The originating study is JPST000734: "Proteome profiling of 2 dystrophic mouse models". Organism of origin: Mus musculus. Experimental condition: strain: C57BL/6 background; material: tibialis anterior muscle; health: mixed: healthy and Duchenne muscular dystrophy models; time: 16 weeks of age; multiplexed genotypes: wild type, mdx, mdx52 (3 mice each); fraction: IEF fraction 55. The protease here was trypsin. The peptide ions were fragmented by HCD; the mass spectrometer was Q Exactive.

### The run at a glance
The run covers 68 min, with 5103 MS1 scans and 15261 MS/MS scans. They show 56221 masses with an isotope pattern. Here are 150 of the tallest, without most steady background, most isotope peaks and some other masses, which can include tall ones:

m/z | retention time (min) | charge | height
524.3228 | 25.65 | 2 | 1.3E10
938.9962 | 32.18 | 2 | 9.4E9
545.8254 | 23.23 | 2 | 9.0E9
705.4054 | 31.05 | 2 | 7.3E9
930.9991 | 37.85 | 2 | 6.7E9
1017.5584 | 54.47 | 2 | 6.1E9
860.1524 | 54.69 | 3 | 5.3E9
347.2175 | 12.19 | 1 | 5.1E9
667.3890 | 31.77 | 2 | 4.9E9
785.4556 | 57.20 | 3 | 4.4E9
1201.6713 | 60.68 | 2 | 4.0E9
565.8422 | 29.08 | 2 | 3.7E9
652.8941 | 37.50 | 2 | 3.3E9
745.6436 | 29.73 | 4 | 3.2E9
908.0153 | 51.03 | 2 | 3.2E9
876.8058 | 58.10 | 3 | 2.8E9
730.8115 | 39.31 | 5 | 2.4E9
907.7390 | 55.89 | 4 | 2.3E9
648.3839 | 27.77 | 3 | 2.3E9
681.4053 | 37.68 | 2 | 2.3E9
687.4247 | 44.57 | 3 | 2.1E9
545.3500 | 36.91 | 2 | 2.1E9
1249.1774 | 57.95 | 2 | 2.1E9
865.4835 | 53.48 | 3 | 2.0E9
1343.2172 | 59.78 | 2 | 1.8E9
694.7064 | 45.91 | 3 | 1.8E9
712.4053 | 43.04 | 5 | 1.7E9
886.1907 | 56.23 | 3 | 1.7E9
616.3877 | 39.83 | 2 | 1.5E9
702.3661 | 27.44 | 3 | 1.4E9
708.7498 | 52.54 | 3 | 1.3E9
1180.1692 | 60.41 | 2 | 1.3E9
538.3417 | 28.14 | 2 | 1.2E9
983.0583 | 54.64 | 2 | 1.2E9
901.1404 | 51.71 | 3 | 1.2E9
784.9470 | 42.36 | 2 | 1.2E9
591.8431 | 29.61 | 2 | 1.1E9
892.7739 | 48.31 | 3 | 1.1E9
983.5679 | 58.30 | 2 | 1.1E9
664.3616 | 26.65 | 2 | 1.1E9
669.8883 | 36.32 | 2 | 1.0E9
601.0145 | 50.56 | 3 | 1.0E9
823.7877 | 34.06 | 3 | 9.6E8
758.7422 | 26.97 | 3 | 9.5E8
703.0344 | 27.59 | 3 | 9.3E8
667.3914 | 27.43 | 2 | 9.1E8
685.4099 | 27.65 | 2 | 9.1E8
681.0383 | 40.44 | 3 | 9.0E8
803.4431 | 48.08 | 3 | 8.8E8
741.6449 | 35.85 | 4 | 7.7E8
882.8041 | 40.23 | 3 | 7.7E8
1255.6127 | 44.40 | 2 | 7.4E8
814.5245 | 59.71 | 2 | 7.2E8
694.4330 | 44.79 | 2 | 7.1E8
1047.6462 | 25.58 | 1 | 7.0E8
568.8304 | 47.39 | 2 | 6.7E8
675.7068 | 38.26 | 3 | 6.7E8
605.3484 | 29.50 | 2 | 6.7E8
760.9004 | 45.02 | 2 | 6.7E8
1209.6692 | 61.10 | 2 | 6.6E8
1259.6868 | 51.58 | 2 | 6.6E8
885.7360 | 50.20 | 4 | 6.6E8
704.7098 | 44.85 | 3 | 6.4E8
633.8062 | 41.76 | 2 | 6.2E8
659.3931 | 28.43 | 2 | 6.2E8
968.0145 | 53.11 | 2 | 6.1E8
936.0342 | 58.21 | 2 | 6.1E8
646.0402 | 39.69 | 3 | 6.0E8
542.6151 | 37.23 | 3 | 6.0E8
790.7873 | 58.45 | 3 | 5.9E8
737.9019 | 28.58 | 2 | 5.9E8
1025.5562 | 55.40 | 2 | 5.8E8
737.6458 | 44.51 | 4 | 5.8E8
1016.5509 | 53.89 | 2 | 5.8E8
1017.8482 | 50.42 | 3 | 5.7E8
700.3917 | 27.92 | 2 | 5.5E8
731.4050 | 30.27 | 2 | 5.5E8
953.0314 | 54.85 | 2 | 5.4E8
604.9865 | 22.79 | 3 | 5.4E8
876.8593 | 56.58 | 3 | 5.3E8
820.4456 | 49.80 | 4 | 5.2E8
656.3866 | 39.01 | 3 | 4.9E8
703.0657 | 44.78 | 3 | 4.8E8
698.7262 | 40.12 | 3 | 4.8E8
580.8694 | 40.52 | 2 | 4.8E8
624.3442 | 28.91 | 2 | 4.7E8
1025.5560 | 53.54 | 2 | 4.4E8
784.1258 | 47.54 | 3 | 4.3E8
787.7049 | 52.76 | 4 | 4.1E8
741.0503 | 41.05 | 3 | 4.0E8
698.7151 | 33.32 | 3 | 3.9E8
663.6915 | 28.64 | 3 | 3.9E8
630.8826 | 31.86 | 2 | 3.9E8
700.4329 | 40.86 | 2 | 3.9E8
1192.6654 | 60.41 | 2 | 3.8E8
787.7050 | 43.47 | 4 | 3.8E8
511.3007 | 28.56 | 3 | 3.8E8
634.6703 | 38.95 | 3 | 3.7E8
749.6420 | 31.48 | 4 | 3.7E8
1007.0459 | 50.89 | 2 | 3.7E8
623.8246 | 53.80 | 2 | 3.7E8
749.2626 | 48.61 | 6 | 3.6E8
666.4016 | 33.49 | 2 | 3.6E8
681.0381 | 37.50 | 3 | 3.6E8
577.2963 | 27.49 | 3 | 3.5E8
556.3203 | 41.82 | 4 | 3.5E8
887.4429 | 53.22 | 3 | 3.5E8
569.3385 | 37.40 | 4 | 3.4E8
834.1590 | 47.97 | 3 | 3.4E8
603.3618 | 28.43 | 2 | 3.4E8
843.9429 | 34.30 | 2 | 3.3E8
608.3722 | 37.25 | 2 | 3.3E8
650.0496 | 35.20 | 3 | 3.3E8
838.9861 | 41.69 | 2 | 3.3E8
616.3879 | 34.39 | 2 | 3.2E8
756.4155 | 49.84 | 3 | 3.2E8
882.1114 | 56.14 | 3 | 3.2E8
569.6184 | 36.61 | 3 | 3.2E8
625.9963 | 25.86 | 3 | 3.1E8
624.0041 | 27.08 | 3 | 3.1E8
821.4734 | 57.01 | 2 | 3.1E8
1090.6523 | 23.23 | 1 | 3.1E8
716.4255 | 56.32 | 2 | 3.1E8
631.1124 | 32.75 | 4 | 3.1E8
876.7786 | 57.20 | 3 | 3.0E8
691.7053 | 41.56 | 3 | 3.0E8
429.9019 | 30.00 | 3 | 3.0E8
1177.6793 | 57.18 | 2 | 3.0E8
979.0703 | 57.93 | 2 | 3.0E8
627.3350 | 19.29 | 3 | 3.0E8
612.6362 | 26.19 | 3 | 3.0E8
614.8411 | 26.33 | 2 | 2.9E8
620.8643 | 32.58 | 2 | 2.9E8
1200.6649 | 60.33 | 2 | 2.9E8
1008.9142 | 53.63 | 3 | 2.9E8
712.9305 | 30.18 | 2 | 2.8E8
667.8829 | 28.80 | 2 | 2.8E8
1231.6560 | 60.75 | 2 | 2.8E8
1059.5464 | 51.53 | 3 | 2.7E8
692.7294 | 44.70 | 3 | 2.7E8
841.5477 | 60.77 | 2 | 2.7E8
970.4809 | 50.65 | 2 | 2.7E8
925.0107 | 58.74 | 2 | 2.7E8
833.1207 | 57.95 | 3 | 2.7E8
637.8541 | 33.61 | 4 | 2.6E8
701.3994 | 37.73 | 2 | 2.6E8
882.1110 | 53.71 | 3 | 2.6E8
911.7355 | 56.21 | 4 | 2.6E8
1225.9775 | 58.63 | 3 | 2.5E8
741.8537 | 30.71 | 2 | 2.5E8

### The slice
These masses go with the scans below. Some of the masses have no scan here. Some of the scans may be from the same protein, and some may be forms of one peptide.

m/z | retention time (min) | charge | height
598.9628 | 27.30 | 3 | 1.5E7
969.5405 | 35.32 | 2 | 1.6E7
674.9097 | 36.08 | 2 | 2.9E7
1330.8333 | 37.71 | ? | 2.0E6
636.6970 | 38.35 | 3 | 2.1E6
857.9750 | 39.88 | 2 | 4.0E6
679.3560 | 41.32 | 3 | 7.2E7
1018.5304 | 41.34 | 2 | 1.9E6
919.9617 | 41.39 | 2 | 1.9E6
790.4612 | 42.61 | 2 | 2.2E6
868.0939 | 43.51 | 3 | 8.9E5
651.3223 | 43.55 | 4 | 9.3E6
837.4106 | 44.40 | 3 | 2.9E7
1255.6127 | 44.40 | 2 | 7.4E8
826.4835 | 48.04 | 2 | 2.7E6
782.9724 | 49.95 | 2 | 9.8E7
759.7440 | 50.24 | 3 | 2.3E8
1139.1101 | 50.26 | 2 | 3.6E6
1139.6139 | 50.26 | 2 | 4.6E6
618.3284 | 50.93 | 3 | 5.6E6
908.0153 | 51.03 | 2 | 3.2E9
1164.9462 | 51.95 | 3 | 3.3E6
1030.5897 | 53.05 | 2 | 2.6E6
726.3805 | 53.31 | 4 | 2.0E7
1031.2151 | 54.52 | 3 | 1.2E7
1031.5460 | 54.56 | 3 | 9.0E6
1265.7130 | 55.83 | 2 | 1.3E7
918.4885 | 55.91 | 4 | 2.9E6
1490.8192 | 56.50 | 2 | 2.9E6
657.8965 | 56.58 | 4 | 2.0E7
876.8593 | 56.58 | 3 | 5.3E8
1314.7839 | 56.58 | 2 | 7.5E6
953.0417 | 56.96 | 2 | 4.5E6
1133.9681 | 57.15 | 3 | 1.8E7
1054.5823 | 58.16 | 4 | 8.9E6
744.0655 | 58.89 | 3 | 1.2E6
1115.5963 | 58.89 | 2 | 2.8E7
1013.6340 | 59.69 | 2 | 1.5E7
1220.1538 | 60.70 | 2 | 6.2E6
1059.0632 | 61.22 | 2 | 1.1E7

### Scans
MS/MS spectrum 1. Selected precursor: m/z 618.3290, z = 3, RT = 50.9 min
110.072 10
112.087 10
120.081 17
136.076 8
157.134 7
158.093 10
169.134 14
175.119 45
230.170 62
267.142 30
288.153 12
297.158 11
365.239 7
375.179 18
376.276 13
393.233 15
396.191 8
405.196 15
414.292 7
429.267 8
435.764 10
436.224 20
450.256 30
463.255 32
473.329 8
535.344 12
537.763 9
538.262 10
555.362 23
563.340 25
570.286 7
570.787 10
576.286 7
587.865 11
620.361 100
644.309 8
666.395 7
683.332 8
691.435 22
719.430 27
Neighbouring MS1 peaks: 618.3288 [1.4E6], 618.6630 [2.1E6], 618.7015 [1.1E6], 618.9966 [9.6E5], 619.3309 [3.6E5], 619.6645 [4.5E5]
Annotated peaks: 175.119 (y1), 555.362 (y5), 405.196 (y7 2+), 393.233 (b1), 450.256 (b2), 563.340 (b3), 620.361 (b4), 719.430 (b5), 158.093 (y1-NH3), 396.191 (y7-H2O 2+), 365.239 (a1), 535.344 (a3), 691.435 (a5), 112.087 (imm R-NH3), 136.076 (imm Y), 230.170 (whole tag)
Sequence: [TMT6plex]-YGLGVPVESEPIVAR with a calcium ion in place of two protons (+37.947 Da); the site is not settled
Match confidence: probable, 90%
From: Titin (Ttn, A2ASS6)

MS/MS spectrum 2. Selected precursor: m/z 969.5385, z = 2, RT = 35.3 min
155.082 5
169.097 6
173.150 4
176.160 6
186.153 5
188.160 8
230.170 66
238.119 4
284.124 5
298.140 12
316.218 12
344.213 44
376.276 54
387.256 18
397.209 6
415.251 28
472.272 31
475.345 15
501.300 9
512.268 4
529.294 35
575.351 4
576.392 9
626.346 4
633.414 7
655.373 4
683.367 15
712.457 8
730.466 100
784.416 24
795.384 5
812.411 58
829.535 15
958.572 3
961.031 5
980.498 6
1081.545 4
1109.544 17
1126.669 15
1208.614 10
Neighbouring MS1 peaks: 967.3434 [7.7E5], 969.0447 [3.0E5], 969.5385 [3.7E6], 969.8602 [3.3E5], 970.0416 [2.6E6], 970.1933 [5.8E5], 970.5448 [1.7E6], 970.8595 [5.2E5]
Annotated peaks: 376.276 (y1), 475.345 (y2), 576.392 (y3), 633.414 (y4), 730.466 (y5), 829.535 (y6), 958.572 (y7), 1126.669 (y9), 344.213 (b1), 415.251 (b2), 472.272 (b3), 529.294 (b4), 626.346 (b5), 683.367 (b6), 812.411 (b7), 980.498 (b9), 1109.544 (b10), 1208.614 (b11), 712.457 (y5-H2O), 512.268 (b4-NH3), 795.384 (b7-NH3), 316.218 (a1), 387.256 (a2), 501.300 (a4), 655.373 (a6), 784.416 (a7), 1081.545 (a10), 961.031 (precursor-NH3 2+), 155.082 (internal-GP), 169.097 (internal-PA), 284.124 (internal-PGE), 298.140 (internal-EPA), 397.209 (internal-PAEV), 230.170 (whole tag)
Sequence: [TMT6plex]-NAGGPGEPAEVPGTVK[TMT6plex]
Match confidence: confident, 99%
From: Titin (Ttn, A2ASS6)

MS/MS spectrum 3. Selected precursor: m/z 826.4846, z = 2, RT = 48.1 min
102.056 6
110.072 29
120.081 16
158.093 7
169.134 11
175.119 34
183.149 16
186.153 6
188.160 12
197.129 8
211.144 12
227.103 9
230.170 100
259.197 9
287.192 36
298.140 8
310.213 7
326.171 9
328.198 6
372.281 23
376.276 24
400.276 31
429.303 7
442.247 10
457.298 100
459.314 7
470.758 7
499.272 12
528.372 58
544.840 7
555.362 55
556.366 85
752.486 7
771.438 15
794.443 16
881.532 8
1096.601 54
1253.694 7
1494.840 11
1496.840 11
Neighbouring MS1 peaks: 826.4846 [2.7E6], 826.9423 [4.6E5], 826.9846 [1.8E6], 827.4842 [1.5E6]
Annotated peaks: 175.119 (y1), 555.362 (y5), 771.438 (y7), 1096.601 (y10), 287.192 (b1), 400.276 (b2), 457.298 (b3), 556.366 (b4), 752.486 (b6), 881.532 (b7), 158.093 (y1-NH3), 328.198 (y3-NH3), 259.197 (a1), 372.281 (a2), 429.303 (a3), 528.372 (a4), 169.134 (internal-VP-CO), 183.149 (internal-PI-CO), 197.129 (internal-VP), 211.144 (internal-PI), 227.103 (internal-EP), 310.213 (internal-PIV), 326.171 (internal-PVE), 102.056 (imm E), 230.170 (whole tag)
Sequence: [TMT6plex]-GLGVPVESEPIVAR
Match confidence: confident, 99%
From: Titin (Ttn, A2ASS6)

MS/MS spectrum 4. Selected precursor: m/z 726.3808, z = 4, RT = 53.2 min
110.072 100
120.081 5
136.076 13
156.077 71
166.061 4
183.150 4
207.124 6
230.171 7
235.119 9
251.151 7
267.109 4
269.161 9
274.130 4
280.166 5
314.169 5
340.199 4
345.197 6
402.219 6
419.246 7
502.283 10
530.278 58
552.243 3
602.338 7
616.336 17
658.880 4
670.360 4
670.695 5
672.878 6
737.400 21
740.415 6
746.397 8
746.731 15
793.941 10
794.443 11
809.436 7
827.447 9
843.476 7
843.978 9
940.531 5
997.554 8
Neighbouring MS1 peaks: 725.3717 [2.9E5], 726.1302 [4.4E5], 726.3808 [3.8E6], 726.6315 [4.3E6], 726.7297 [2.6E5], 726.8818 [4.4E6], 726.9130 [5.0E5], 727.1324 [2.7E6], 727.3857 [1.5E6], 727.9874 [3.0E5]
Annotated peaks: 156.077 (y1), 269.161 (y2), 340.199 (y3), 345.197 (b1), 402.219 (b2), 530.278 (b3), 740.415 (b5), 827.447 (b6), 940.531 (b7), 997.554 (b8), 616.336 (b10 2+), 672.878 (b11 2+), 737.400 (b12 2+), 793.941 (b13 2+), 843.476 (b14 2+), 670.360 (b17 3+), 746.397 (b19 3+), 251.151 (y2-H2O), 809.436 (b6-H2O), 502.283 (a3), 207.124 (internal-PH-CO), 235.119 (internal-PH), 267.109 (internal-HE), 110.072 (imm H), 136.076 (imm Y), 230.171 (whole tag), 670.695 (b17 3+ iso1), 746.731 (b19 3+ iso1), 794.443 (b13 2+ iso1), 843.978 (b14 2+ iso1)
Sequence: [TMT6plex]-DGQPLSLGPHIEIVHEGLDYYALH
Match confidence: confident, 99%
From: Titin (Ttn, A2ASS6)

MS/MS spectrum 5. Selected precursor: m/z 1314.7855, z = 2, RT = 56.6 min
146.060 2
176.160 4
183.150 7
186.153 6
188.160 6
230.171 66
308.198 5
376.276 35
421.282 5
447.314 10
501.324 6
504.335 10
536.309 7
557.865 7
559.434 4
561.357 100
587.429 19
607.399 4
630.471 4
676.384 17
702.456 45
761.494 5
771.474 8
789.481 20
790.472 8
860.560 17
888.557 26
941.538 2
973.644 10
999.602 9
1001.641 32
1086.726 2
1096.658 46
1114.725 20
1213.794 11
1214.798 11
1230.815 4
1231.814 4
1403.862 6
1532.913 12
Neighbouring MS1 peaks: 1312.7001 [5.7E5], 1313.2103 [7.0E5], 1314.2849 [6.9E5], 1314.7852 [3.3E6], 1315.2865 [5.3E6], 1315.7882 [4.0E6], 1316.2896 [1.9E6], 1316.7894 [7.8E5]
Annotated peaks: 376.276 (y1), 447.314 (y2), 504.335 (y3), 561.357 (y4), 676.384 (y5), 999.602 (y8), 1096.658 (y9), 587.429 (b1), 702.456 (b2), 789.481 (b3), 888.557 (b4), 1001.641 (b5), 1114.725 (b6), 1213.794 (b7), 1403.862 (b8), 1532.913 (b9), 771.474 (b3-H2O), 559.434 (a1), 761.494 (a3), 860.560 (a4), 973.644 (a5), 1086.726 (a6), 308.198 (internal-PPI), 421.282 (internal-PPII), 536.309 (internal-PPIID), 230.171 (whole tag), 1214.798 (b7 iso1)
Sequence: [TMT6plex]-K[TMT6plex]DSVLLVW[Trp->Kynurenin]EPPIIDGGAK[TMT6plex]
Match confidence: probable, 90%
From: Titin (Ttn, A2ASS6)

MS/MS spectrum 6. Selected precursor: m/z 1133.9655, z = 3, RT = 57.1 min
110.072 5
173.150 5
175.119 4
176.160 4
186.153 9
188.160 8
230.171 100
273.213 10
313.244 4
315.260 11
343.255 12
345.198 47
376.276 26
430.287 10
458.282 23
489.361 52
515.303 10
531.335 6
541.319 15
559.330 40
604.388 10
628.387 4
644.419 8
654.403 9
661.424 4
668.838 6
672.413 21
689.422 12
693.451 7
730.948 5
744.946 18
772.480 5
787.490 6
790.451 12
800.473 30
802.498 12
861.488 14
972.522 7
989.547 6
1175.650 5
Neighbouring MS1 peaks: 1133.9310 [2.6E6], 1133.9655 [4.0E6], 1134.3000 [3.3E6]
Annotated peaks: 376.276 (y1), 489.361 (y2), 604.388 (y3), 790.451 (y5), 861.488 (y6), 989.547 (y7), 1175.650 (y9), 345.198 (b1), 458.282 (b2), 559.330 (b3), 672.413 (b4), 800.473 (b5), 744.946 (b9 2+), 972.522 (y7-NH3), 541.319 (b3-H2O), 654.403 (b4-H2O), 430.287 (a2), 531.335 (a3), 644.419 (a4), 772.480 (a5), 689.422 (internal-PSFK[TMT6plex]), 802.498 (internal-PSFK[TMT6plex]L), 230.171 (whole tag)
Sequence: [TMT6plex]-DLTIQPSFK[TMT6plex]LPFNTYSVQAGEDLK[TMT6plex] selected as M+1
Match confidence: likely, 75%
Alternative assignments: [TMT6plex]-DLTIQPSFK[TMT6plex]LPFN[Deamidated]TYSVQAGEDLK[TMT6plex] [unlikely, 25%]
From: Titin (Ttn, A2ASS6)

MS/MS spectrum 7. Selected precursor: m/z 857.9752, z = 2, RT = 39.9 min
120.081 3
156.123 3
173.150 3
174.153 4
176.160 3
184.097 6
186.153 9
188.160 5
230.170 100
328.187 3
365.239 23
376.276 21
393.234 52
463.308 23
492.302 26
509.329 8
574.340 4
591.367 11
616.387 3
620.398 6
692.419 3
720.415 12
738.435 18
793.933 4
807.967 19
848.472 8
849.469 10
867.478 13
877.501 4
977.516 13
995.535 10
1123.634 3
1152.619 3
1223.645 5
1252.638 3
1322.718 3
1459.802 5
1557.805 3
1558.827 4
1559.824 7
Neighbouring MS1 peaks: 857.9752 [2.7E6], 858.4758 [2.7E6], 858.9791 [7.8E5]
Annotated peaks: 376.276 (y1), 463.308 (y2), 591.367 (y3), 738.435 (y4), 867.478 (y5), 995.535 (y6), 1223.645 (y7), 1322.718 (y8), 393.234 (b1), 492.302 (b2), 720.415 (b3), 848.472 (b4), 977.516 (b5), 1252.638 (b7), 574.340 (y3-NH3), 365.239 (a1), 692.419 (a3), 849.469 (precursor-NH3 2+), 328.187 (internal-VK[Succinyl]), 120.081 (imm F), 230.170 (whole tag)
Sequence: [TMT6plex]-YVK[Succinyl]QEFQSK[TMT6plex]
Match confidence: probable, 90%
From: Titin (Ttn, A2ASS6)

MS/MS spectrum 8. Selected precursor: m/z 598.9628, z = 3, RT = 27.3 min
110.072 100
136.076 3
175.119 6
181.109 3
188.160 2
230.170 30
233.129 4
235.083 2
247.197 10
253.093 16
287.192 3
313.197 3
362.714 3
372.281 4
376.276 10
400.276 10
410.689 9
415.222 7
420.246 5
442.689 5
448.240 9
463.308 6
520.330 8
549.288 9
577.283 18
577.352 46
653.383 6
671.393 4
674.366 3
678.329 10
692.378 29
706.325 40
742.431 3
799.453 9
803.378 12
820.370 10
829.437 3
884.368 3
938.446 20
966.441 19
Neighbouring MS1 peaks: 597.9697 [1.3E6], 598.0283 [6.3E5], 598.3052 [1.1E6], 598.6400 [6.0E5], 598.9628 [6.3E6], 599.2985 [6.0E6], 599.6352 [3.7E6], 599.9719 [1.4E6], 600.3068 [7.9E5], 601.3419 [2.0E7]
Annotated peaks: 376.276 (y1), 463.308 (y2), 520.330 (y3), 577.352 (y4), 692.378 (y5), 829.437 (y6), 415.222 (y6 2+), 448.240 (b1), 577.283 (b2), 706.325 (b3), 803.378 (b4), 966.441 (b5), 674.366 (y5-H2O), 420.246 (a1), 549.288 (a2), 678.329 (a3), 938.446 (a5), 253.093 (internal-HD), 110.072 (imm H), 136.076 (imm Y), 230.170 (whole tag)
Sequence: [TMT6plex]-W[Dioxidation]EEPYHDGGSK[TMT6plex]
Match confidence: probable, 90%
From: Titin (Ttn, A2ASS6)

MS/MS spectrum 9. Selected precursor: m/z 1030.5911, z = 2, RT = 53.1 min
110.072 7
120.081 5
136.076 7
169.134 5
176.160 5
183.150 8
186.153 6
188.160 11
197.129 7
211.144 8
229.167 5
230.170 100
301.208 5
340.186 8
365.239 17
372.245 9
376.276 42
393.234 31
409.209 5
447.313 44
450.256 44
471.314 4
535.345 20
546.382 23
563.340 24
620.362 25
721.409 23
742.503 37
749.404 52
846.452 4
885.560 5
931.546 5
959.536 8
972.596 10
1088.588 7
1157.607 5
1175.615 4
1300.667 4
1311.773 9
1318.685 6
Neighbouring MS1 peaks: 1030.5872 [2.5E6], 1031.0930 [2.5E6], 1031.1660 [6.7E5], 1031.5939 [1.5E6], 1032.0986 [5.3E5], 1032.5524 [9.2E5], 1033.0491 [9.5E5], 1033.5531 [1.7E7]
Annotated peaks: 376.276 (y1), 447.313 (y2), 546.382 (y3), 742.503 (y5), 885.560 (y6), 972.596 (y7), 1311.773 (y10), 393.234 (b1), 450.256 (b2), 563.340 (b3), 620.362 (b4), 749.404 (b5), 846.452 (b6), 959.536 (b7), 1088.588 (b8), 1175.615 (b9), 1318.685 (b10), 1157.607 (b9-H2O), 1300.667 (b10-H2O), 365.239 (a1), 535.345 (a3), 721.409 (a5), 931.546 (a7), 169.134 (internal-PV-CO), 183.150 (internal-PL-CO), 197.129 (internal-PV), 211.144 (internal-PL), 340.186 (internal-EPL), 136.076 (imm Y), 230.170 (whole tag)
Sequence: [TMT6plex]-YGIGEPLESE[Methyl]PVVAK[TMT6plex]
Match confidence: probable, 90%
From: Titin (Ttn, A2ASS6)

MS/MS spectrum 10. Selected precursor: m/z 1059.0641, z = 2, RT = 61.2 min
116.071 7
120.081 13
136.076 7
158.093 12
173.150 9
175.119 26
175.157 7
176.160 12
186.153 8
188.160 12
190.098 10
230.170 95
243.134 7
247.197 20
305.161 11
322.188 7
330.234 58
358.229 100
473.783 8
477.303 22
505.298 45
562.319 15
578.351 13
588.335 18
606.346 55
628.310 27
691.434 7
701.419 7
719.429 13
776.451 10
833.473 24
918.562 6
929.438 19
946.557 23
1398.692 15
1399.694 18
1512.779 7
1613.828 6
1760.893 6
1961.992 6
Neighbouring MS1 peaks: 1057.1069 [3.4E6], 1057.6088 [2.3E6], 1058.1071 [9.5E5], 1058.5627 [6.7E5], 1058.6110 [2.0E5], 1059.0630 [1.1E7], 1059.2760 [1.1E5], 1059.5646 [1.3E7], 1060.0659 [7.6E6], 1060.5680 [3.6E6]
Annotated peaks: 175.119 (y1), 322.188 (y2), 628.310 (y4), 929.438 (y7), 1398.692 (y12), 358.229 (b1), 505.298 (b2), 606.346 (b3), 719.429 (b4), 776.451 (b5), 833.473 (b6), 946.557 (b7), 158.093 (y1-NH3), 305.161 (y2-NH3), 588.335 (b3-H2O), 701.419 (b4-H2O), 330.234 (a1), 477.303 (a2), 578.351 (a3), 691.434 (a4), 918.562 (a7), 243.134 (internal-LE), 120.081 (imm F), 136.076 (imm Y), 230.170 (whole tag), 1399.694 (y12 iso1)
Sequence: [TMT6plex]-QFTIGGLLEATEYE[Methyl]FR
Match confidence: probable, 85%
From: Titin (Ttn, A2ASS6)

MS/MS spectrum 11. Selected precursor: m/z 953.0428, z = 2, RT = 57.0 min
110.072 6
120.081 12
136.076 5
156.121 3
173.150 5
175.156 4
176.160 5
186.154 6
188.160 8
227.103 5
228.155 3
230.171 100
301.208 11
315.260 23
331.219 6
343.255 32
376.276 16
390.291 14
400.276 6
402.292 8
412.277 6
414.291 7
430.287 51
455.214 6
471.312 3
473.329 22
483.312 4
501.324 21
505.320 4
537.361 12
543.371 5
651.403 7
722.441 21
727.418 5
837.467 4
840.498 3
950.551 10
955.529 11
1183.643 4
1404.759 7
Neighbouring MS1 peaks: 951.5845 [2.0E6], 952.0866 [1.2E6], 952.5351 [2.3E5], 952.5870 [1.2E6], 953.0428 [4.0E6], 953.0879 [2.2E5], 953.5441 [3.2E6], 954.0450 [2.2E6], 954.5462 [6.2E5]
Annotated peaks: none made
Sequence: unidentified

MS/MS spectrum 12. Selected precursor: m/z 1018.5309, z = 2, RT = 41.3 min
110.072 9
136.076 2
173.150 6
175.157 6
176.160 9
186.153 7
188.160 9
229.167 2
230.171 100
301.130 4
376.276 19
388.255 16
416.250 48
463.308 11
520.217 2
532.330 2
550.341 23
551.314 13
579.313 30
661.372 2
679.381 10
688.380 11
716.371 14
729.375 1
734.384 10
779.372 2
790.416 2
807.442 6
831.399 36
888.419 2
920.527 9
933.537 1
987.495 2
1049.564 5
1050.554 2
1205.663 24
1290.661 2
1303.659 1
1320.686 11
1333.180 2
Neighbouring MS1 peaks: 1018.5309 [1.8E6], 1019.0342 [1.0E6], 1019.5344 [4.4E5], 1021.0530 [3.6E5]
Annotated peaks: 376.276 (y1), 463.308 (y2), 550.341 (y3), 679.381 (y4), 807.442 (y5), 920.527 (y6), 1049.564 (y7), 1205.663 (y9), 1320.686 (y10), 729.375 (y11 2+), 416.250 (b1), 579.313 (b2), 716.371 (b3), 831.399 (b4), 888.419 (b5), 987.495 (b6), 532.330 (y3-H2O), 661.372 (y4-H2O), 790.416 (y5-NH3), 1303.659 (y10-NH3), 388.255 (a1), 551.314 (a2), 688.380 (a3), 301.130 (internal-YH), 110.072 (imm H), 136.076 (imm Y), 230.171 (whole tag)
Sequence: [TMT6plex]-WYHN[Deamidated]GVELQESSK[TMT6plex]
Match confidence: confident, 99%
From: Titin (Ttn, A2ASS6)

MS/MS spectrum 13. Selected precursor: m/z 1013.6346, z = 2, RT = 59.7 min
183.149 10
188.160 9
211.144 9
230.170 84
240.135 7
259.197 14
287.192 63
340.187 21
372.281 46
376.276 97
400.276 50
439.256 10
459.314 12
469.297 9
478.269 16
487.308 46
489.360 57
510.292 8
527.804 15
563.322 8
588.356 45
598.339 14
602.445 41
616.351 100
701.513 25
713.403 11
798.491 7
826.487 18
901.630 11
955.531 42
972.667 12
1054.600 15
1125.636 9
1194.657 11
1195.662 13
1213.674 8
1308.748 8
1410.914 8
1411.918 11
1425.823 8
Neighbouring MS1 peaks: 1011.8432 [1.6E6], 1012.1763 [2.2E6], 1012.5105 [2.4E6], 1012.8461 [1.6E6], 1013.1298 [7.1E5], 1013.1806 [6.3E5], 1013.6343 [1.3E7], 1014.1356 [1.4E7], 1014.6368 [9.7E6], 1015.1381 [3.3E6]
Annotated peaks: 376.276 (y1), 489.360 (y2), 602.445 (y3), 701.513 (y4), 901.630 (y6), 972.667 (y7), 1410.914 (y11), 287.192 (b1), 400.276 (b2), 487.308 (b3), 616.351 (b4), 713.403 (b5), 826.487 (b6), 955.531 (b7), 1054.600 (b8), 1125.636 (b9), 469.297 (b3-H2O), 598.339 (b4-H2O), 1194.657 (b10-H2O), 259.197 (a1), 372.281 (a2), 459.314 (a3), 588.356 (a4), 798.491 (a6), 183.149 (internal-PL-CO), 211.144 (internal-PL), 340.187 (internal-EPL), 439.256 (internal-PLEV), 510.292 (internal-PLEVA), 230.170 (whole tag), 1195.662 (b10-H2O iso1), 1411.918 (y11 iso1)
Sequence: [TMT6plex]-GISEPLEVASIVIIK[TMT6plex]
Match confidence: confident, 99%
From: Titin (Ttn, A2ASS6)

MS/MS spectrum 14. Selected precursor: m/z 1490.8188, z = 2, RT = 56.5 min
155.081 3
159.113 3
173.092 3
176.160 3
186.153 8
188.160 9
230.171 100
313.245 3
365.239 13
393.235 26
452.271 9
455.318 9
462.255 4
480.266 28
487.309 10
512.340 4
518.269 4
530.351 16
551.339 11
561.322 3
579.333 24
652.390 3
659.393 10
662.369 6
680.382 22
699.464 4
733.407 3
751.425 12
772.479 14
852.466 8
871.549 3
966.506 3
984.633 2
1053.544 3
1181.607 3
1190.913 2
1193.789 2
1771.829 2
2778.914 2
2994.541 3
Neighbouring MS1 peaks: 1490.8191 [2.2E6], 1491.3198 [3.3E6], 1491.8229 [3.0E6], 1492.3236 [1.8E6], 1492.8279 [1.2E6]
Annotated peaks: 173.092 (y2), 530.351 (y3), 659.393 (y4), 772.479 (y5), 871.549 (y6), 984.633 (y7), 393.235 (b1), 480.266 (b2), 579.333 (b3), 680.382 (b4), 751.425 (b5), 852.466 (b6), 966.506 (b7), 1053.544 (b8), 1181.607 (b10), 155.081 (y2-H2O), 512.340 (y3-H2O), 462.255 (b2-H2O), 561.322 (b3-H2O), 662.369 (b4-H2O), 733.407 (b5-H2O), 365.239 (a1), 452.271 (a2), 551.339 (a3), 652.390 (a4), 455.318 (internal-K[TMT6plex]P), 487.309 (internal-EK[TMT6plex]), 699.464 (internal-VLEK[TMT6plex]), 230.171 (whole tag)
Sequence: [TMT6plex]-YSVTATNSAGTATENLSVIVLEK[TMT6plex]PG
Match confidence: confident, 99%
From: Titin (Ttn, A2ASS6)

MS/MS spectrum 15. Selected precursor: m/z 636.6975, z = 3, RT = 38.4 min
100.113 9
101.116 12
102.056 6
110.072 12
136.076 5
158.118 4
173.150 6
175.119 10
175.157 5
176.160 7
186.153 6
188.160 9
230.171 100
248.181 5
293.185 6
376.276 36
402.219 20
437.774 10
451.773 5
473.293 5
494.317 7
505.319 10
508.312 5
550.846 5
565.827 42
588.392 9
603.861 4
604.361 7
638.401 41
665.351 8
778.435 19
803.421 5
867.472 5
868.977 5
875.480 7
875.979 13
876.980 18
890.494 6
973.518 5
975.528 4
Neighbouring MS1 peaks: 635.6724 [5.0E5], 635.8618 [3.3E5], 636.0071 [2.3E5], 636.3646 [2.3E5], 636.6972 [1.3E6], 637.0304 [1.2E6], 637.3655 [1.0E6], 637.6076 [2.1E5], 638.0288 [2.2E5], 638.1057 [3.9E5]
Annotated peaks: 376.276 (y1), 505.319 (y2), 665.351 (y3), 778.435 (y4), 402.219 (b2), 451.773 (b4 2+), 508.312 (b5 2+), 565.827 (b6 2+), 102.056 (imm E), 230.171 (whole tag)
Sequence: [TMT6plex]-GDK[TMT6plex]E[Methyl]LDLC[Carbamidomethyl]EK[TMT6plex]
Match confidence: probable, 90%
From: Titin (Ttn, A2ASS6)

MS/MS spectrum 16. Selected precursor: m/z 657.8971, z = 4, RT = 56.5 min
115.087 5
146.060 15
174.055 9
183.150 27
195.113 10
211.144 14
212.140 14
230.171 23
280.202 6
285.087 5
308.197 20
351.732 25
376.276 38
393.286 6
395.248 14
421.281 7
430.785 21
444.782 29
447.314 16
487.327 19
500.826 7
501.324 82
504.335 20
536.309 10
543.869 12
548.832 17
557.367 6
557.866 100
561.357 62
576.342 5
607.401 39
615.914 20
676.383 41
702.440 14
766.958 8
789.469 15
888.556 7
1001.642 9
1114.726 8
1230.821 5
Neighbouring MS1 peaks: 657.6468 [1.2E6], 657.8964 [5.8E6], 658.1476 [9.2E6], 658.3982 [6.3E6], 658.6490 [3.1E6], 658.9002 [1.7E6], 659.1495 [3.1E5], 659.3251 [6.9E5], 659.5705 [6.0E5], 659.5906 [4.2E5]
Same neutral mass as scan 5, at another charge and at about the same time. The peaks in common include that scan's b4, b5, b6, y1, y2, y3, y4 and y5.
Annotated peaks: 376.276 (y1), 447.314 (y2), 504.335 (y3), 561.357 (y4), 676.383 (y5), 789.469 (y6), 548.832 (y9 2+), 351.732 (b2 2+), 395.248 (b3 2+), 888.556 (b4), 444.782 (b4 2+), 1001.642 (b5), 501.324 (b5 2+), 1114.726 (b6), 557.866 (b6 2+), 607.401 (b7 2+), 702.440 (b8 2+), 766.958 (b9 2+), 183.150 (internal-PI-CO), 195.113 (internal-PP), 211.144 (internal-PI), 308.197 (internal-PPI), 421.281 (internal-PPII), 536.309 (internal-PPIID), 230.171 (whole tag)
Sequence: [TMT6plex]-K[TMT6plex]DSVLLVW[Trp->Kynurenin]EPPIIDGGAK[TMT6plex]
Match confidence: probable, 90%
From: Titin (Ttn, A2ASS6)

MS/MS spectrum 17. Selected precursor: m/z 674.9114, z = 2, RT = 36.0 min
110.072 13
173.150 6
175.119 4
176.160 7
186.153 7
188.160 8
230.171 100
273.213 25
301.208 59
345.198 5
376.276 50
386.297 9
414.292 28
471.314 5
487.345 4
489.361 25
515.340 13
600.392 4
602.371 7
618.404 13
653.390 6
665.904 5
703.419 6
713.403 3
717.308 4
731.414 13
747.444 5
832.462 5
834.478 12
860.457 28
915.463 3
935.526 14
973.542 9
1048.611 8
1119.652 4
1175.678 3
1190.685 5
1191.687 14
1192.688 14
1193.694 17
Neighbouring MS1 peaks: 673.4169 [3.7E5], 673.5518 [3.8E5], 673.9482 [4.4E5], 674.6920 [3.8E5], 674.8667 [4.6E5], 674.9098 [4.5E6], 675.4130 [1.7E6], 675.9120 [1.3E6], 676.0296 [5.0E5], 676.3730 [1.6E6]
Annotated peaks: 376.276 (y1), 489.361 (y2), 618.404 (y3), 747.444 (y4), 834.478 (y5), 935.526 (y6), 1048.611 (y7), 301.208 (b1), 414.292 (b2), 515.340 (b3), 602.371 (b4), 731.414 (b5), 860.457 (b6), 973.542 (b7), 600.392 (y3-H2O), 713.403 (b5-H2O), 273.213 (a1), 386.297 (a2), 487.345 (a3), 703.419 (a5), 832.462 (a6), 665.904 (precursor-H2O 2+), 230.171 (whole tag)
Sequence: [TMT6plex]-ALTSEEIK[TMT6plex]
Match confidence: confident, 99%
From: Titin (Ttn, A2ASS6)

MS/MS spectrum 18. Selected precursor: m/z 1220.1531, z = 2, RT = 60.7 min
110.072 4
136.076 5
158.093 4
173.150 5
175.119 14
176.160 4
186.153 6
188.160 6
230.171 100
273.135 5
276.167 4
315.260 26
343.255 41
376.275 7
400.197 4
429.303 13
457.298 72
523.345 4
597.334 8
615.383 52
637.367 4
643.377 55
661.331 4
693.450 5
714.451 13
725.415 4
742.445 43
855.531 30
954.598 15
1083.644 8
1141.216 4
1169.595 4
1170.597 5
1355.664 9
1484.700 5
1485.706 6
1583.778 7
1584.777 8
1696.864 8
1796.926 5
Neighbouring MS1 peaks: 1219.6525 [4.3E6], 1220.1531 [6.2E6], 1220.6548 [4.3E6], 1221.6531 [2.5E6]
Annotated peaks: 175.119 (y1), 276.167 (y2), 637.367 (y5), 1169.595 (y10), 1355.664 (y12), 1484.700 (y13), 1583.778 (y14), 1696.864 (y15), 343.255 (b1), 457.298 (b2), 643.377 (b3), 742.445 (b4), 855.531 (b5), 954.598 (b6), 1083.644 (b7), 158.093 (y1-NH3), 725.415 (b4-NH3), 315.260 (a1), 429.303 (a2), 615.383 (a3), 714.451 (a4), 400.197 (internal-NWV), 136.076 (imm Y), 230.171 (whole tag), 1170.597 (y10 iso1), 1485.706 (y13 iso1), 1584.777 (y14 iso1)
Sequence: [TMT6plex]-LNWVIVEGEC[Carbamidomethyl]LTASYVVTR selected as M+1
Match confidence: confident, 99%
From: Titin (Ttn, A2ASS6)

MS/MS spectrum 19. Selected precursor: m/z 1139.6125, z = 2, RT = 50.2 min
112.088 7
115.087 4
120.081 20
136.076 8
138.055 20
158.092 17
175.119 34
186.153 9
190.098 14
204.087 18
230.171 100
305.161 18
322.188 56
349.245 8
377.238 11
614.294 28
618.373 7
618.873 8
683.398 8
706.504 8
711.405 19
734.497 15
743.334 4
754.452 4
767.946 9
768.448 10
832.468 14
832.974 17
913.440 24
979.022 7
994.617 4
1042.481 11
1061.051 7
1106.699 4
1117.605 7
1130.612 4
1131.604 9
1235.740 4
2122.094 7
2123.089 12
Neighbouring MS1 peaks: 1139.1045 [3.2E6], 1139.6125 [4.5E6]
Annotated peaks: 175.119 (y1), 322.188 (y2), 614.294 (y4), 743.334 (y5), 913.440 (y7), 1042.481 (y8), 377.238 (b1), 734.497 (b2), 1106.699 (b6), 1235.740 (b7), 618.373 (b7 2+), 711.405 (b9 2+), 767.946 (b10 2+), 832.468 (b11 2+), 158.092 (y1-NH3), 305.161 (y2-NH3), 349.245 (a1), 706.504 (a2), 112.088 (imm R-NH3), 120.081 (imm F), 136.076 (imm Y), 230.171 (whole tag), 618.873 (b7 2+ iso1), 768.448 (b10 2+ iso1), 832.974 (b11 2+ iso1)
Sequence: [TMT6plex]-FK[TMT6plex]TTGLEEGIEYEFR selected as M+1
Match confidence: confident, 99%
From: Titin (Ttn, A2ASS6)

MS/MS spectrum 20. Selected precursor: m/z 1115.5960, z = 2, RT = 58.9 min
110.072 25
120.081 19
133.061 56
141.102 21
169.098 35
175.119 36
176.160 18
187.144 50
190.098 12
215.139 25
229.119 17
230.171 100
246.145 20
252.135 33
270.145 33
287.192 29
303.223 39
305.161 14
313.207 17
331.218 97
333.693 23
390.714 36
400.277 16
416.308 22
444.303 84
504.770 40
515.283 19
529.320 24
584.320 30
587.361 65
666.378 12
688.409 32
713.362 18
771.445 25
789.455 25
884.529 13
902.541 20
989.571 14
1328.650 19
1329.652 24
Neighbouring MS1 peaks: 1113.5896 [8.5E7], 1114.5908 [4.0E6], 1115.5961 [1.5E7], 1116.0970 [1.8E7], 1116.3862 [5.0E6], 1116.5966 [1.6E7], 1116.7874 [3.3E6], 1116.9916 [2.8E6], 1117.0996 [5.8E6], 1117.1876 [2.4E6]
Annotated peaks: 175.119 (y1), 584.320 (y4), 713.362 (y5), 1328.650 (y12), 331.218 (b1), 444.303 (b2), 587.361 (b3), 688.409 (b4), 789.455 (b5), 902.541 (b6), 989.571 (b7), 305.161 (y2-NH3), 771.445 (b5-H2O), 884.529 (b6-H2O), 303.223 (a1), 416.308 (a2), 187.144 (internal-TI-CO), 215.139 (internal-TI), 120.081 (imm F), 230.171 (whole tag), 1329.652 (y12 iso1)
Sequence: [TMT6plex]-TLE[Methyl]TTISGLTAGEEYVFR
Match confidence: probable, 90%
From: Titin (Ttn, A2ASS6)

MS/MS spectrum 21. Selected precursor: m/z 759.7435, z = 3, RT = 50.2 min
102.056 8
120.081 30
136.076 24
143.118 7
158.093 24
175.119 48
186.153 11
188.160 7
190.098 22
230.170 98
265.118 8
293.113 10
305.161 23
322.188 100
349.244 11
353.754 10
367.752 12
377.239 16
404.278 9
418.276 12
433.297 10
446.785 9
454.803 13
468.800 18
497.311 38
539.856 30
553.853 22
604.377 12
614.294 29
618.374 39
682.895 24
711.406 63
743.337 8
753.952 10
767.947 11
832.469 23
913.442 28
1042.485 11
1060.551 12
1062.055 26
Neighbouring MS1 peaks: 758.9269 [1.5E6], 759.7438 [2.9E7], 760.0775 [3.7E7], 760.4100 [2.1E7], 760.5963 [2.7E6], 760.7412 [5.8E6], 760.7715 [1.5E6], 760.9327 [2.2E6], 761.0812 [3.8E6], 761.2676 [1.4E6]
Annotated peaks: 175.119 (y1), 322.188 (y2), 614.294 (y4), 743.337 (y5), 913.442 (y7), 1042.485 (y8), 377.239 (b1), 367.752 (b2 2+), 418.276 (b3 2+), 468.800 (b4 2+), 497.311 (b5 2+), 553.853 (b6 2+), 618.374 (b7 2+), 682.895 (b8 2+), 711.406 (b9 2+), 767.947 (b10 2+), 832.469 (b11 2+), 158.093 (y1-NH3), 305.161 (y2-NH3), 349.244 (a1), 265.118 (internal-EY-CO), 293.113 (internal-EY), 102.056 (imm E), 120.081 (imm F), 136.076 (imm Y), 230.170 (whole tag)
Sequence: [TMT6plex]-FK[TMT6plex]TTGLEEGIEYEFR
Match confidence: confident, 99%
From: Titin (Ttn, A2ASS6)

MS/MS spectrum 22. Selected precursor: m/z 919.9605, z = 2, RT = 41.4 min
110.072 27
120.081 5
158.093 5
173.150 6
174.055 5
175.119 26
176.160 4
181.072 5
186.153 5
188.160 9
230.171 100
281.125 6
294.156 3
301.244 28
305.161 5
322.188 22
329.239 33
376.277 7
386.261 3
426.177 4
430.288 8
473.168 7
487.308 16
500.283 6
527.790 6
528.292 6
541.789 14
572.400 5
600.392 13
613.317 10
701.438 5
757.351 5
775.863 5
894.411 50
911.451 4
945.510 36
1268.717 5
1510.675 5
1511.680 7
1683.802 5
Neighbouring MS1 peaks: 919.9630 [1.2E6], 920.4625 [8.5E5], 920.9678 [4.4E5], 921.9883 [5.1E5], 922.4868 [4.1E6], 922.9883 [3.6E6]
Annotated peaks: 175.119 (y1), 322.188 (y2), 757.351 (y5), 894.411 (y6), 1510.675 (y12), 329.239 (b1), 430.288 (b2), 487.308 (b3), 600.392 (b4), 701.438 (b5), 945.510 (b7), 541.789 (b8 2+), 613.317 (b9 2+), 158.093 (y1-NH3), 305.161 (y2-NH3), 301.244 (a1), 572.400 (a4), 911.451 (precursor-NH3 2+), 281.125 (internal-HE[Methyl]), 110.072 (imm H), 120.081 (imm F), 230.171 (whole tag), 1511.680 (y12 iso1)
Sequence: [TMT6plex]-VTGLTEDHE[Methyl]YEFR
Match confidence: likely, 80%
Alternative assignments: [TMT6plex]-VTGLTEDHEYE[Methyl]FR [unlikely, 10%]
From: Titin (Ttn, A2ASS6)

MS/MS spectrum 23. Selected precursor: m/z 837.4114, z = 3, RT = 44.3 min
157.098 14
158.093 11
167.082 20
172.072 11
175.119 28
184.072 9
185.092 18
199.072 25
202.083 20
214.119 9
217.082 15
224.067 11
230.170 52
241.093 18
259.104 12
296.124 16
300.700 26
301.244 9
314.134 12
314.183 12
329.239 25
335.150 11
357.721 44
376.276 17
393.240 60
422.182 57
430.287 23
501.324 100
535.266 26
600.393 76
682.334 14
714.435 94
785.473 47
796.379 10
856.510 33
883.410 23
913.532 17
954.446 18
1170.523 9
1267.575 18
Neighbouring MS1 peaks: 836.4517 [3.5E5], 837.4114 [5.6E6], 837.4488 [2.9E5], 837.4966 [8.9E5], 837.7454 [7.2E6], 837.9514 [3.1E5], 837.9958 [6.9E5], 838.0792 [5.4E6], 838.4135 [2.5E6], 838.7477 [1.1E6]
Annotated peaks: 175.119 (y1), 335.150 (y2), 422.182 (y3), 535.266 (y4), 682.334 (y5), 796.379 (y6), 883.410 (y7), 954.446 (y8), 1170.523 (y10), 1267.575 (y11), 329.239 (b1), 430.287 (b2), 501.324 (b3), 600.393 (b4), 714.435 (b5), 785.473 (b6), 856.510 (b7), 913.532 (b8), 158.093 (y1-NH3), 301.244 (a1), 157.098 (internal-PS-CO), 167.082 (internal-PS-H2O), 172.072 (internal-GN), 184.072 (internal-NS-H2O), 185.092 (internal-PS), 199.072 (internal-SE-H2O), 202.083 (internal-NS), 214.119 (internal-VN), 217.082 (internal-SE), 241.093 (internal-GNS-H2O), 259.104 (internal-GNS), 296.124 (internal-SEP-H2O), 314.134 (internal-SEP), 230.170 (whole tag)
Sequence: [TMT6plex]-VTAVNAAGNSEPSEASNFISC[Carbamidomethyl]R
Match confidence: confident, 99%
From: Titin (Ttn, A2ASS6)

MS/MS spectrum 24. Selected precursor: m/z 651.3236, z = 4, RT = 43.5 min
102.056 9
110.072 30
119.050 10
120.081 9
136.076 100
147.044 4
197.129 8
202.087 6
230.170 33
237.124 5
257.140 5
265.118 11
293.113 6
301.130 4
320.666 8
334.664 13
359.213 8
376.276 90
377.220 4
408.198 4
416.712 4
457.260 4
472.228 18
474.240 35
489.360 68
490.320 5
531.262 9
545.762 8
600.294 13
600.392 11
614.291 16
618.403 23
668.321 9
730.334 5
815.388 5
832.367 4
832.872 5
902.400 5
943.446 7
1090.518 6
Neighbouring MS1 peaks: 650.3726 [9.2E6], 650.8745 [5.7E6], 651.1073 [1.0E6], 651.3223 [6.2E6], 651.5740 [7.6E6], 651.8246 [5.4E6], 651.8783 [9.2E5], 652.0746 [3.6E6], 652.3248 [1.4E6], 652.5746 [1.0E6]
Annotated peaks: 376.276 (y1), 489.360 (y2), 618.403 (y3), 359.213 (b1), 474.240 (b2), 531.262 (b3), 668.321 (b4), 334.664 (b4 2+), 815.388 (b5), 408.198 (b5 2+), 943.446 (b6), 472.228 (b6 2+), 1090.518 (b7), 545.762 (b7 2+), 614.291 (b8 2+), 832.367 (b12 2+), 600.392 (y3-H2O), 730.334 (b10-H2O 2+), 902.400 (b14-H2O 2+), 237.124 (internal-TY-CO), 265.118 (internal-TY), 293.113 (internal-YE), 301.130 (internal-HY), 102.056 (imm E), 110.072 (imm H), 120.081 (imm F), 136.076 (imm Y), 230.170 (whole tag), 832.872 (b12 2+ iso1)
Sequence: [TMT6plex]-EN[Deamidated]GHFQFHYSADGTYELK[TMT6plex]
Match confidence: confident, 99%
From: Titin (Ttn, A2ASS6)

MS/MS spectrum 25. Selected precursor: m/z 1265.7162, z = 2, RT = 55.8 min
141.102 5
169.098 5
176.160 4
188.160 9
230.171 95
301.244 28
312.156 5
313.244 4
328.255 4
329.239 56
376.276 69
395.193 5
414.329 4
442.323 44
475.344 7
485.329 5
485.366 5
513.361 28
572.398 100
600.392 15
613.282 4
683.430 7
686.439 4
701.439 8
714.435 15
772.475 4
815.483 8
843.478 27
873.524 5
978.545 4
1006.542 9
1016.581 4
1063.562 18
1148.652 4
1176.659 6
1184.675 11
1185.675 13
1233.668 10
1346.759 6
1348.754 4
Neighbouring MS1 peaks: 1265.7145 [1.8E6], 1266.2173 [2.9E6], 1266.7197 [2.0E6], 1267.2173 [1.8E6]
Annotated peaks: 376.276 (y1), 475.344 (y2), 572.398 (y3), 701.439 (y4), 772.475 (y5), 873.524 (y6), 1016.581 (y7), 1184.675 (y9), 329.239 (b1), 442.323 (b2), 513.361 (b3), 600.392 (b4), 714.435 (b5), 843.478 (b6), 1006.542 (b7), 1063.562 (b8), 1233.668 (b10), 1346.759 (b11), 683.430 (y4-H2O), 301.244 (a1), 414.329 (a2), 485.366 (a3), 686.439 (a5), 815.483 (a6), 978.545 (a7), 141.102 (internal-PA-CO), 169.098 (internal-PA), 312.156 (internal-PAE[Methyl]), 613.282 (internal-PAE[Methyl]TAE), 230.171 (whole tag), 1185.675 (y9 iso1)
Sequence: [TMT6plex]-VLASNEYGIGLPAE[Methyl]TAEPVK[TMT6plex]
Match confidence: probable, 90%
From: Titin (Ttn, A2ASS6)

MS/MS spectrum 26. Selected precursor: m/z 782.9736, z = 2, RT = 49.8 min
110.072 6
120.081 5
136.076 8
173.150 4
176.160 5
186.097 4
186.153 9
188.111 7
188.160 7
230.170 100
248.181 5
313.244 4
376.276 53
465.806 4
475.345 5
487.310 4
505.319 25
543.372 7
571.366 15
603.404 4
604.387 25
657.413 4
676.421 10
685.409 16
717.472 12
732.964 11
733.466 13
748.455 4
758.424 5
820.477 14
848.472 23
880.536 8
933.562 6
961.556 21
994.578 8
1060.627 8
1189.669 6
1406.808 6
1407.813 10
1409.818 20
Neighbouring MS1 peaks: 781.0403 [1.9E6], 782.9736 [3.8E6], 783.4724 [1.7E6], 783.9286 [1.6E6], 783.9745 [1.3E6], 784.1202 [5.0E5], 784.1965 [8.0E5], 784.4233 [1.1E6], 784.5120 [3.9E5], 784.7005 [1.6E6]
Annotated peaks: 376.276 (y1), 505.319 (y2), 604.387 (y3), 717.472 (y4), 880.536 (y5), 994.578 (y6), 571.366 (b2), 685.409 (b3), 848.472 (b4), 961.556 (b5), 1060.627 (b6), 1189.669 (b7), 487.310 (y2-H2O), 543.372 (a2), 657.413 (a3), 820.477 (a4), 933.562 (a5), 136.076 (imm Y), 230.170 (whole tag)
Sequence: [TMT6plex]-IK[Succinyl]NYIVEK[TMT6plex]
Match confidence: probable, 90%
From: Titin (Ttn, A2ASS6)

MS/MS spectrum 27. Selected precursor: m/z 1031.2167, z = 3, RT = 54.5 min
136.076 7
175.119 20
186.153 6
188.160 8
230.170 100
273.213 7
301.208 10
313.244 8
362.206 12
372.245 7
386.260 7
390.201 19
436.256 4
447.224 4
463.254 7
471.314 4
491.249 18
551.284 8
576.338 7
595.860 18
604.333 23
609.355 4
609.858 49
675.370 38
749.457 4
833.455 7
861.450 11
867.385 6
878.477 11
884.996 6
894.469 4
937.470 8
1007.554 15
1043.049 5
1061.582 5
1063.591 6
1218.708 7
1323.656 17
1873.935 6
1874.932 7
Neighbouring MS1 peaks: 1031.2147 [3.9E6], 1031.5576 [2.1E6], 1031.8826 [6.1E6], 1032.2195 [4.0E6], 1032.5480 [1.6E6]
Annotated peaks: 175.119 (y1), 894.469 (y7), 1007.554 (y8), 1323.656 (y12), 1873.935 (y17), 937.470 (y17 2+), 390.201 (b1), 491.249 (b2), 604.333 (b3), 675.370 (b4), 861.450 (b5), 1218.708 (b6), 609.858 (b6 2+), 884.996 (b11 2+), 1043.049 (b15 2+), 362.206 (a1), 463.254 (a2), 576.338 (a3), 833.455 (a5), 436.256 (internal-PPLQ), 551.284 (internal-PPLQD), 136.076 (imm Y), 230.170 (whole tag), 1874.932 (y17 iso1)
Sequence: [TMT6plex]-C[Carbamidomethyl]TLAWK[TMT6plex]PPLQDGGSDITNYIVER
Match confidence: probable, 90%
From: Titin (Ttn, A2ASS6)

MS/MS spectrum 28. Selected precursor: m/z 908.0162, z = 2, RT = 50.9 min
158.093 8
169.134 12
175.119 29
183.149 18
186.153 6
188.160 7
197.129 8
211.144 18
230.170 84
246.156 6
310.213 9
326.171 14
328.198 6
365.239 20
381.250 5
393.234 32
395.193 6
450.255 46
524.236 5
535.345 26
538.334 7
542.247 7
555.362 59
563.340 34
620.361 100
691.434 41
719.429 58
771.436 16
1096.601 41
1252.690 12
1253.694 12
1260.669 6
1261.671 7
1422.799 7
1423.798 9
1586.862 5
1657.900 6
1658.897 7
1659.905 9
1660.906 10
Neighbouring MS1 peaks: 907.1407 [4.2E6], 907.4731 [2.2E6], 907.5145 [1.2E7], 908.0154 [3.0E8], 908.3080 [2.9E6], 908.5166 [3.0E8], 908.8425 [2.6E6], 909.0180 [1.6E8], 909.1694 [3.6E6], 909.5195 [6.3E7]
Against scan 1, this peptide measures about 37.95 Da lighter. Shared peaks include scan 1's b1, b2, b3, b4, b5, y1 and y5.
Annotated peaks: 175.119 (y1), 246.156 (y2), 555.362 (y5), 771.436 (y7), 1096.601 (y10), 1252.690 (y12), 1422.799 (y14), 393.234 (b1), 450.255 (b2), 563.340 (b3), 620.361 (b4), 719.429 (b5), 1260.669 (b10), 158.093 (y1-NH3), 328.198 (y3-NH3), 538.334 (y5-NH3), 365.239 (a1), 535.345 (a3), 691.434 (a5), 169.134 (internal-VP-CO), 183.149 (internal-PI-CO), 197.129 (internal-VP), 211.144 (internal-PI), 310.213 (internal-PIV), 326.171 (internal-PVE), 381.250 (internal-PIVA), 542.247 (internal-PVESE), 230.170 (whole tag), 1253.694 (y12 iso1), 1261.671 (b10 iso1), 1423.798 (y14 iso1)
Sequence: [TMT6plex]-YGLGVPVESEPIVAR
Match confidence: confident, 99%
From: Titin (Ttn, A2ASS6)

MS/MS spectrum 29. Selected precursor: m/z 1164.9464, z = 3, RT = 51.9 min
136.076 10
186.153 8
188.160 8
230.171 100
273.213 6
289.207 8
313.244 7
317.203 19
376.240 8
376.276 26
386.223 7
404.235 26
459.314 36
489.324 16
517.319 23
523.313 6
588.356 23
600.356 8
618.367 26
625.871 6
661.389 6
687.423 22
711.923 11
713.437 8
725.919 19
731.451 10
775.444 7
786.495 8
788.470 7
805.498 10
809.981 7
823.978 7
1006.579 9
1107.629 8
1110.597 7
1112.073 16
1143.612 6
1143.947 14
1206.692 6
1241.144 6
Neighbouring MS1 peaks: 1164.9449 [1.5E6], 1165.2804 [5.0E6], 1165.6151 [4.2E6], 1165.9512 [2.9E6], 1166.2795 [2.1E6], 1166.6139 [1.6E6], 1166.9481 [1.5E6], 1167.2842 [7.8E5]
Annotated peaks: none made
Sequence: no peptide assigned

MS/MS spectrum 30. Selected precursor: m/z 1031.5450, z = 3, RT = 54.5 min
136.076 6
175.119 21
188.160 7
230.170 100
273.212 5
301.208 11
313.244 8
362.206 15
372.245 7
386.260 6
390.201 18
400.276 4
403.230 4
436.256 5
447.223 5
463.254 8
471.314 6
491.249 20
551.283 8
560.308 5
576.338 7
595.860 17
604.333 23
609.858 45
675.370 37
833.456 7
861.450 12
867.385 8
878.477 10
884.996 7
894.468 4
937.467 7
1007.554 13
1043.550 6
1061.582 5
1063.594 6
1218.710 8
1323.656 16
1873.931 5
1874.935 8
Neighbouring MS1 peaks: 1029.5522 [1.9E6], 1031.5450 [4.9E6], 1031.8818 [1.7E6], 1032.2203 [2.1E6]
Annotated peaks: 175.119 (y1), 403.230 (y3), 894.468 (y7), 1007.554 (y8), 1323.656 (y12), 1873.931 (y17), 937.467 (y17 2+), 390.201 (b1), 491.249 (b2), 604.333 (b3), 675.370 (b4), 861.450 (b5), 1218.710 (b6), 609.858 (b6 2+), 884.996 (b11 2+), 362.206 (a1), 463.254 (a2), 576.338 (a3), 833.456 (a5), 436.256 (internal-PPLQ), 551.283 (internal-PPLQD), 136.076 (imm Y), 230.170 (whole tag), 1874.935 (y17 iso1)
Sequence: [TMT6plex]-C[Carbamidomethyl]TLAWK[TMT6plex]PPLQDGGSDITNYIVER selected as M+1
Match confidence: probable, 85%
From: Titin (Ttn, A2ASS6)

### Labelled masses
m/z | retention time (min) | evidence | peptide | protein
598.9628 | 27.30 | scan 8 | [TMT6plex]-W[Dioxidation]EEPYHDGGSK[TMT6plex] | Ttn
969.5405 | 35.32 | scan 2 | [TMT6plex]-NAGGPGEPAEVPGTVK[TMT6plex] | Ttn
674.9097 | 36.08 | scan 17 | [TMT6plex]-ALTSEEIK[TMT6plex] | Ttn
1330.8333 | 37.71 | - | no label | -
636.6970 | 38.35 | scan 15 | [TMT6plex]-GDK[TMT6plex]E[Methyl]LDLC[Carbamidomethyl]EK[TMT6plex] | Ttn
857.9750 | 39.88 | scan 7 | [TMT6plex]-YVK[Succinyl]QEFQSK[TMT6plex] | Ttn
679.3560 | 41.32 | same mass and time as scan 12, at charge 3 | [TMT6plex]-WYHN[Deamidated]GVELQESSK[TMT6plex] | Ttn
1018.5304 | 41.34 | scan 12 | [TMT6plex]-WYHN[Deamidated]GVELQESSK[TMT6plex] | Ttn
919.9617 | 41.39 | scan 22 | [TMT6plex]-VTGLTEDHE[Methyl]YEFR (site uncertain) | Ttn
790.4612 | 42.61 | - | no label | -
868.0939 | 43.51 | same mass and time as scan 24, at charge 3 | [TMT6plex]-EN[Deamidated]GHFQFHYSADGTYELK[TMT6plex] | Ttn
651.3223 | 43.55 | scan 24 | [TMT6plex]-EN[Deamidated]GHFQFHYSADGTYELK[TMT6plex] | Ttn
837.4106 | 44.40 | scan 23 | [TMT6plex]-VTAVNAAGNSEPSEASNFISC[Carbamidomethyl]R | Ttn
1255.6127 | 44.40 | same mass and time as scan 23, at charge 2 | [TMT6plex]-VTAVNAAGNSEPSEASNFISC[Carbamidomethyl]R | Ttn
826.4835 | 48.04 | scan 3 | [TMT6plex]-GLGVPVESEPIVAR | Ttn
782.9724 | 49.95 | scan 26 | [TMT6plex]-IK[Succinyl]NYIVEK[TMT6plex] | Ttn
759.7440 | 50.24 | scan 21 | [TMT6plex]-FK[TMT6plex]TTGLEEGIEYEFR | Ttn
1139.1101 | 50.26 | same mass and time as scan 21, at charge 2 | [TMT6plex]-FK[TMT6plex]TTGLEEGIEYEFR | Ttn
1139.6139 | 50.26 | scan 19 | [TMT6plex]-FK[TMT6plex]TTGLEEGIEYEFR selected as M+1 | Ttn
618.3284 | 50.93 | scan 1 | [TMT6plex]-YGLGVPVESEPIVAR with a calcium ion in place of two protons (+37.947 Da) (unlocalised) | Ttn
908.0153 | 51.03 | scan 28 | [TMT6plex]-YGLGVPVESEPIVAR | Ttn
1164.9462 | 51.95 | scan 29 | no label | -
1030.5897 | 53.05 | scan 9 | [TMT6plex]-YGIGEPLESE[Methyl]PVVAK[TMT6plex] | Ttn
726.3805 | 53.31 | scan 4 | [TMT6plex]-DGQPLSLGPHIEIVHEGLDYYALH | Ttn
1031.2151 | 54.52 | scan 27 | [TMT6plex]-C[Carbamidomethyl]TLAWK[TMT6plex]PPLQDGGSDITNYIVER | Ttn
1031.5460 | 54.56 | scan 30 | [TMT6plex]-C[Carbamidomethyl]TLAWK[TMT6plex]PPLQDGGSDITNYIVER selected as M+1 | Ttn
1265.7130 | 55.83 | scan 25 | [TMT6plex]-VLASNEYGIGLPAE[Methyl]TAEPVK[TMT6plex] | Ttn
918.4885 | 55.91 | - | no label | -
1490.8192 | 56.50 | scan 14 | [TMT6plex]-YSVTATNSAGTATENLSVIVLEK[TMT6plex]PG | Ttn
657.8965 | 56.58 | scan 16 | [TMT6plex]-K[TMT6plex]DSVLLVW[Trp->Kynurenin]EPPIIDGGAK[TMT6plex] | Ttn
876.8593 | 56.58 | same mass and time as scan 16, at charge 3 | [TMT6plex]-K[TMT6plex]DSVLLVW[Trp->Kynurenin]EPPIIDGGAK[TMT6plex] | Ttn
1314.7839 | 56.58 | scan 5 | [TMT6plex]-K[TMT6plex]DSVLLVW[Trp->Kynurenin]EPPIIDGGAK[TMT6plex] | Ttn
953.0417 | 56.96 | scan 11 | no label | -
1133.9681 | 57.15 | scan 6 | [TMT6plex]-DLTIQPSFK[TMT6plex]LPFNTYSVQAGEDLK[TMT6plex] selected as M+1 (uncertain) | Ttn
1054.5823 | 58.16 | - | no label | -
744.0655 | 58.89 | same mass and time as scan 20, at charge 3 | [TMT6plex]-TLE[Methyl]TTISGLTAGEEYVFR | Ttn
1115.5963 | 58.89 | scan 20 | [TMT6plex]-TLE[Methyl]TTISGLTAGEEYVFR | Ttn
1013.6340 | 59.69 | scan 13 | [TMT6plex]-GISEPLEVASIVIIK[TMT6plex] | Ttn
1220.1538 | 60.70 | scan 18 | [TMT6plex]-LNWVIVEGEC[Carbamidomethyl]LTASYVVTR selected as M+1 | Ttn
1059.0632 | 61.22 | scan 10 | [TMT6plex]-QFTIGGLLEATEYE[Methyl]FR | Ttn

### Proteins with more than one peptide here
- Scans 1, 2, 3, 4, 5, 6, 7, 8, 9, 10, 12, 13, 14, 15, 16, 17, 18, 19, 20, 21, 22, 23, 24, 25, 26, 27, 28 and 30: 24 peptides of Titin (Ttn, A2ASS6). These scans cover residues 23772-23779, 24189-24203, 24443-24465, 25669-25681, 25918-25935, 26096-26119, 26171-26195, 27061-27080, 27139-27156, 28835-28849, 30650-30660, 30873-30882, 30974-30992, 31009-31023, 31104-31125, 31900-31915, 32278-32293, 32594-32608, 33619-33642, 33678-33686, 34196-34208, 34549-34566 and 34765-34772 of its 35213 residues.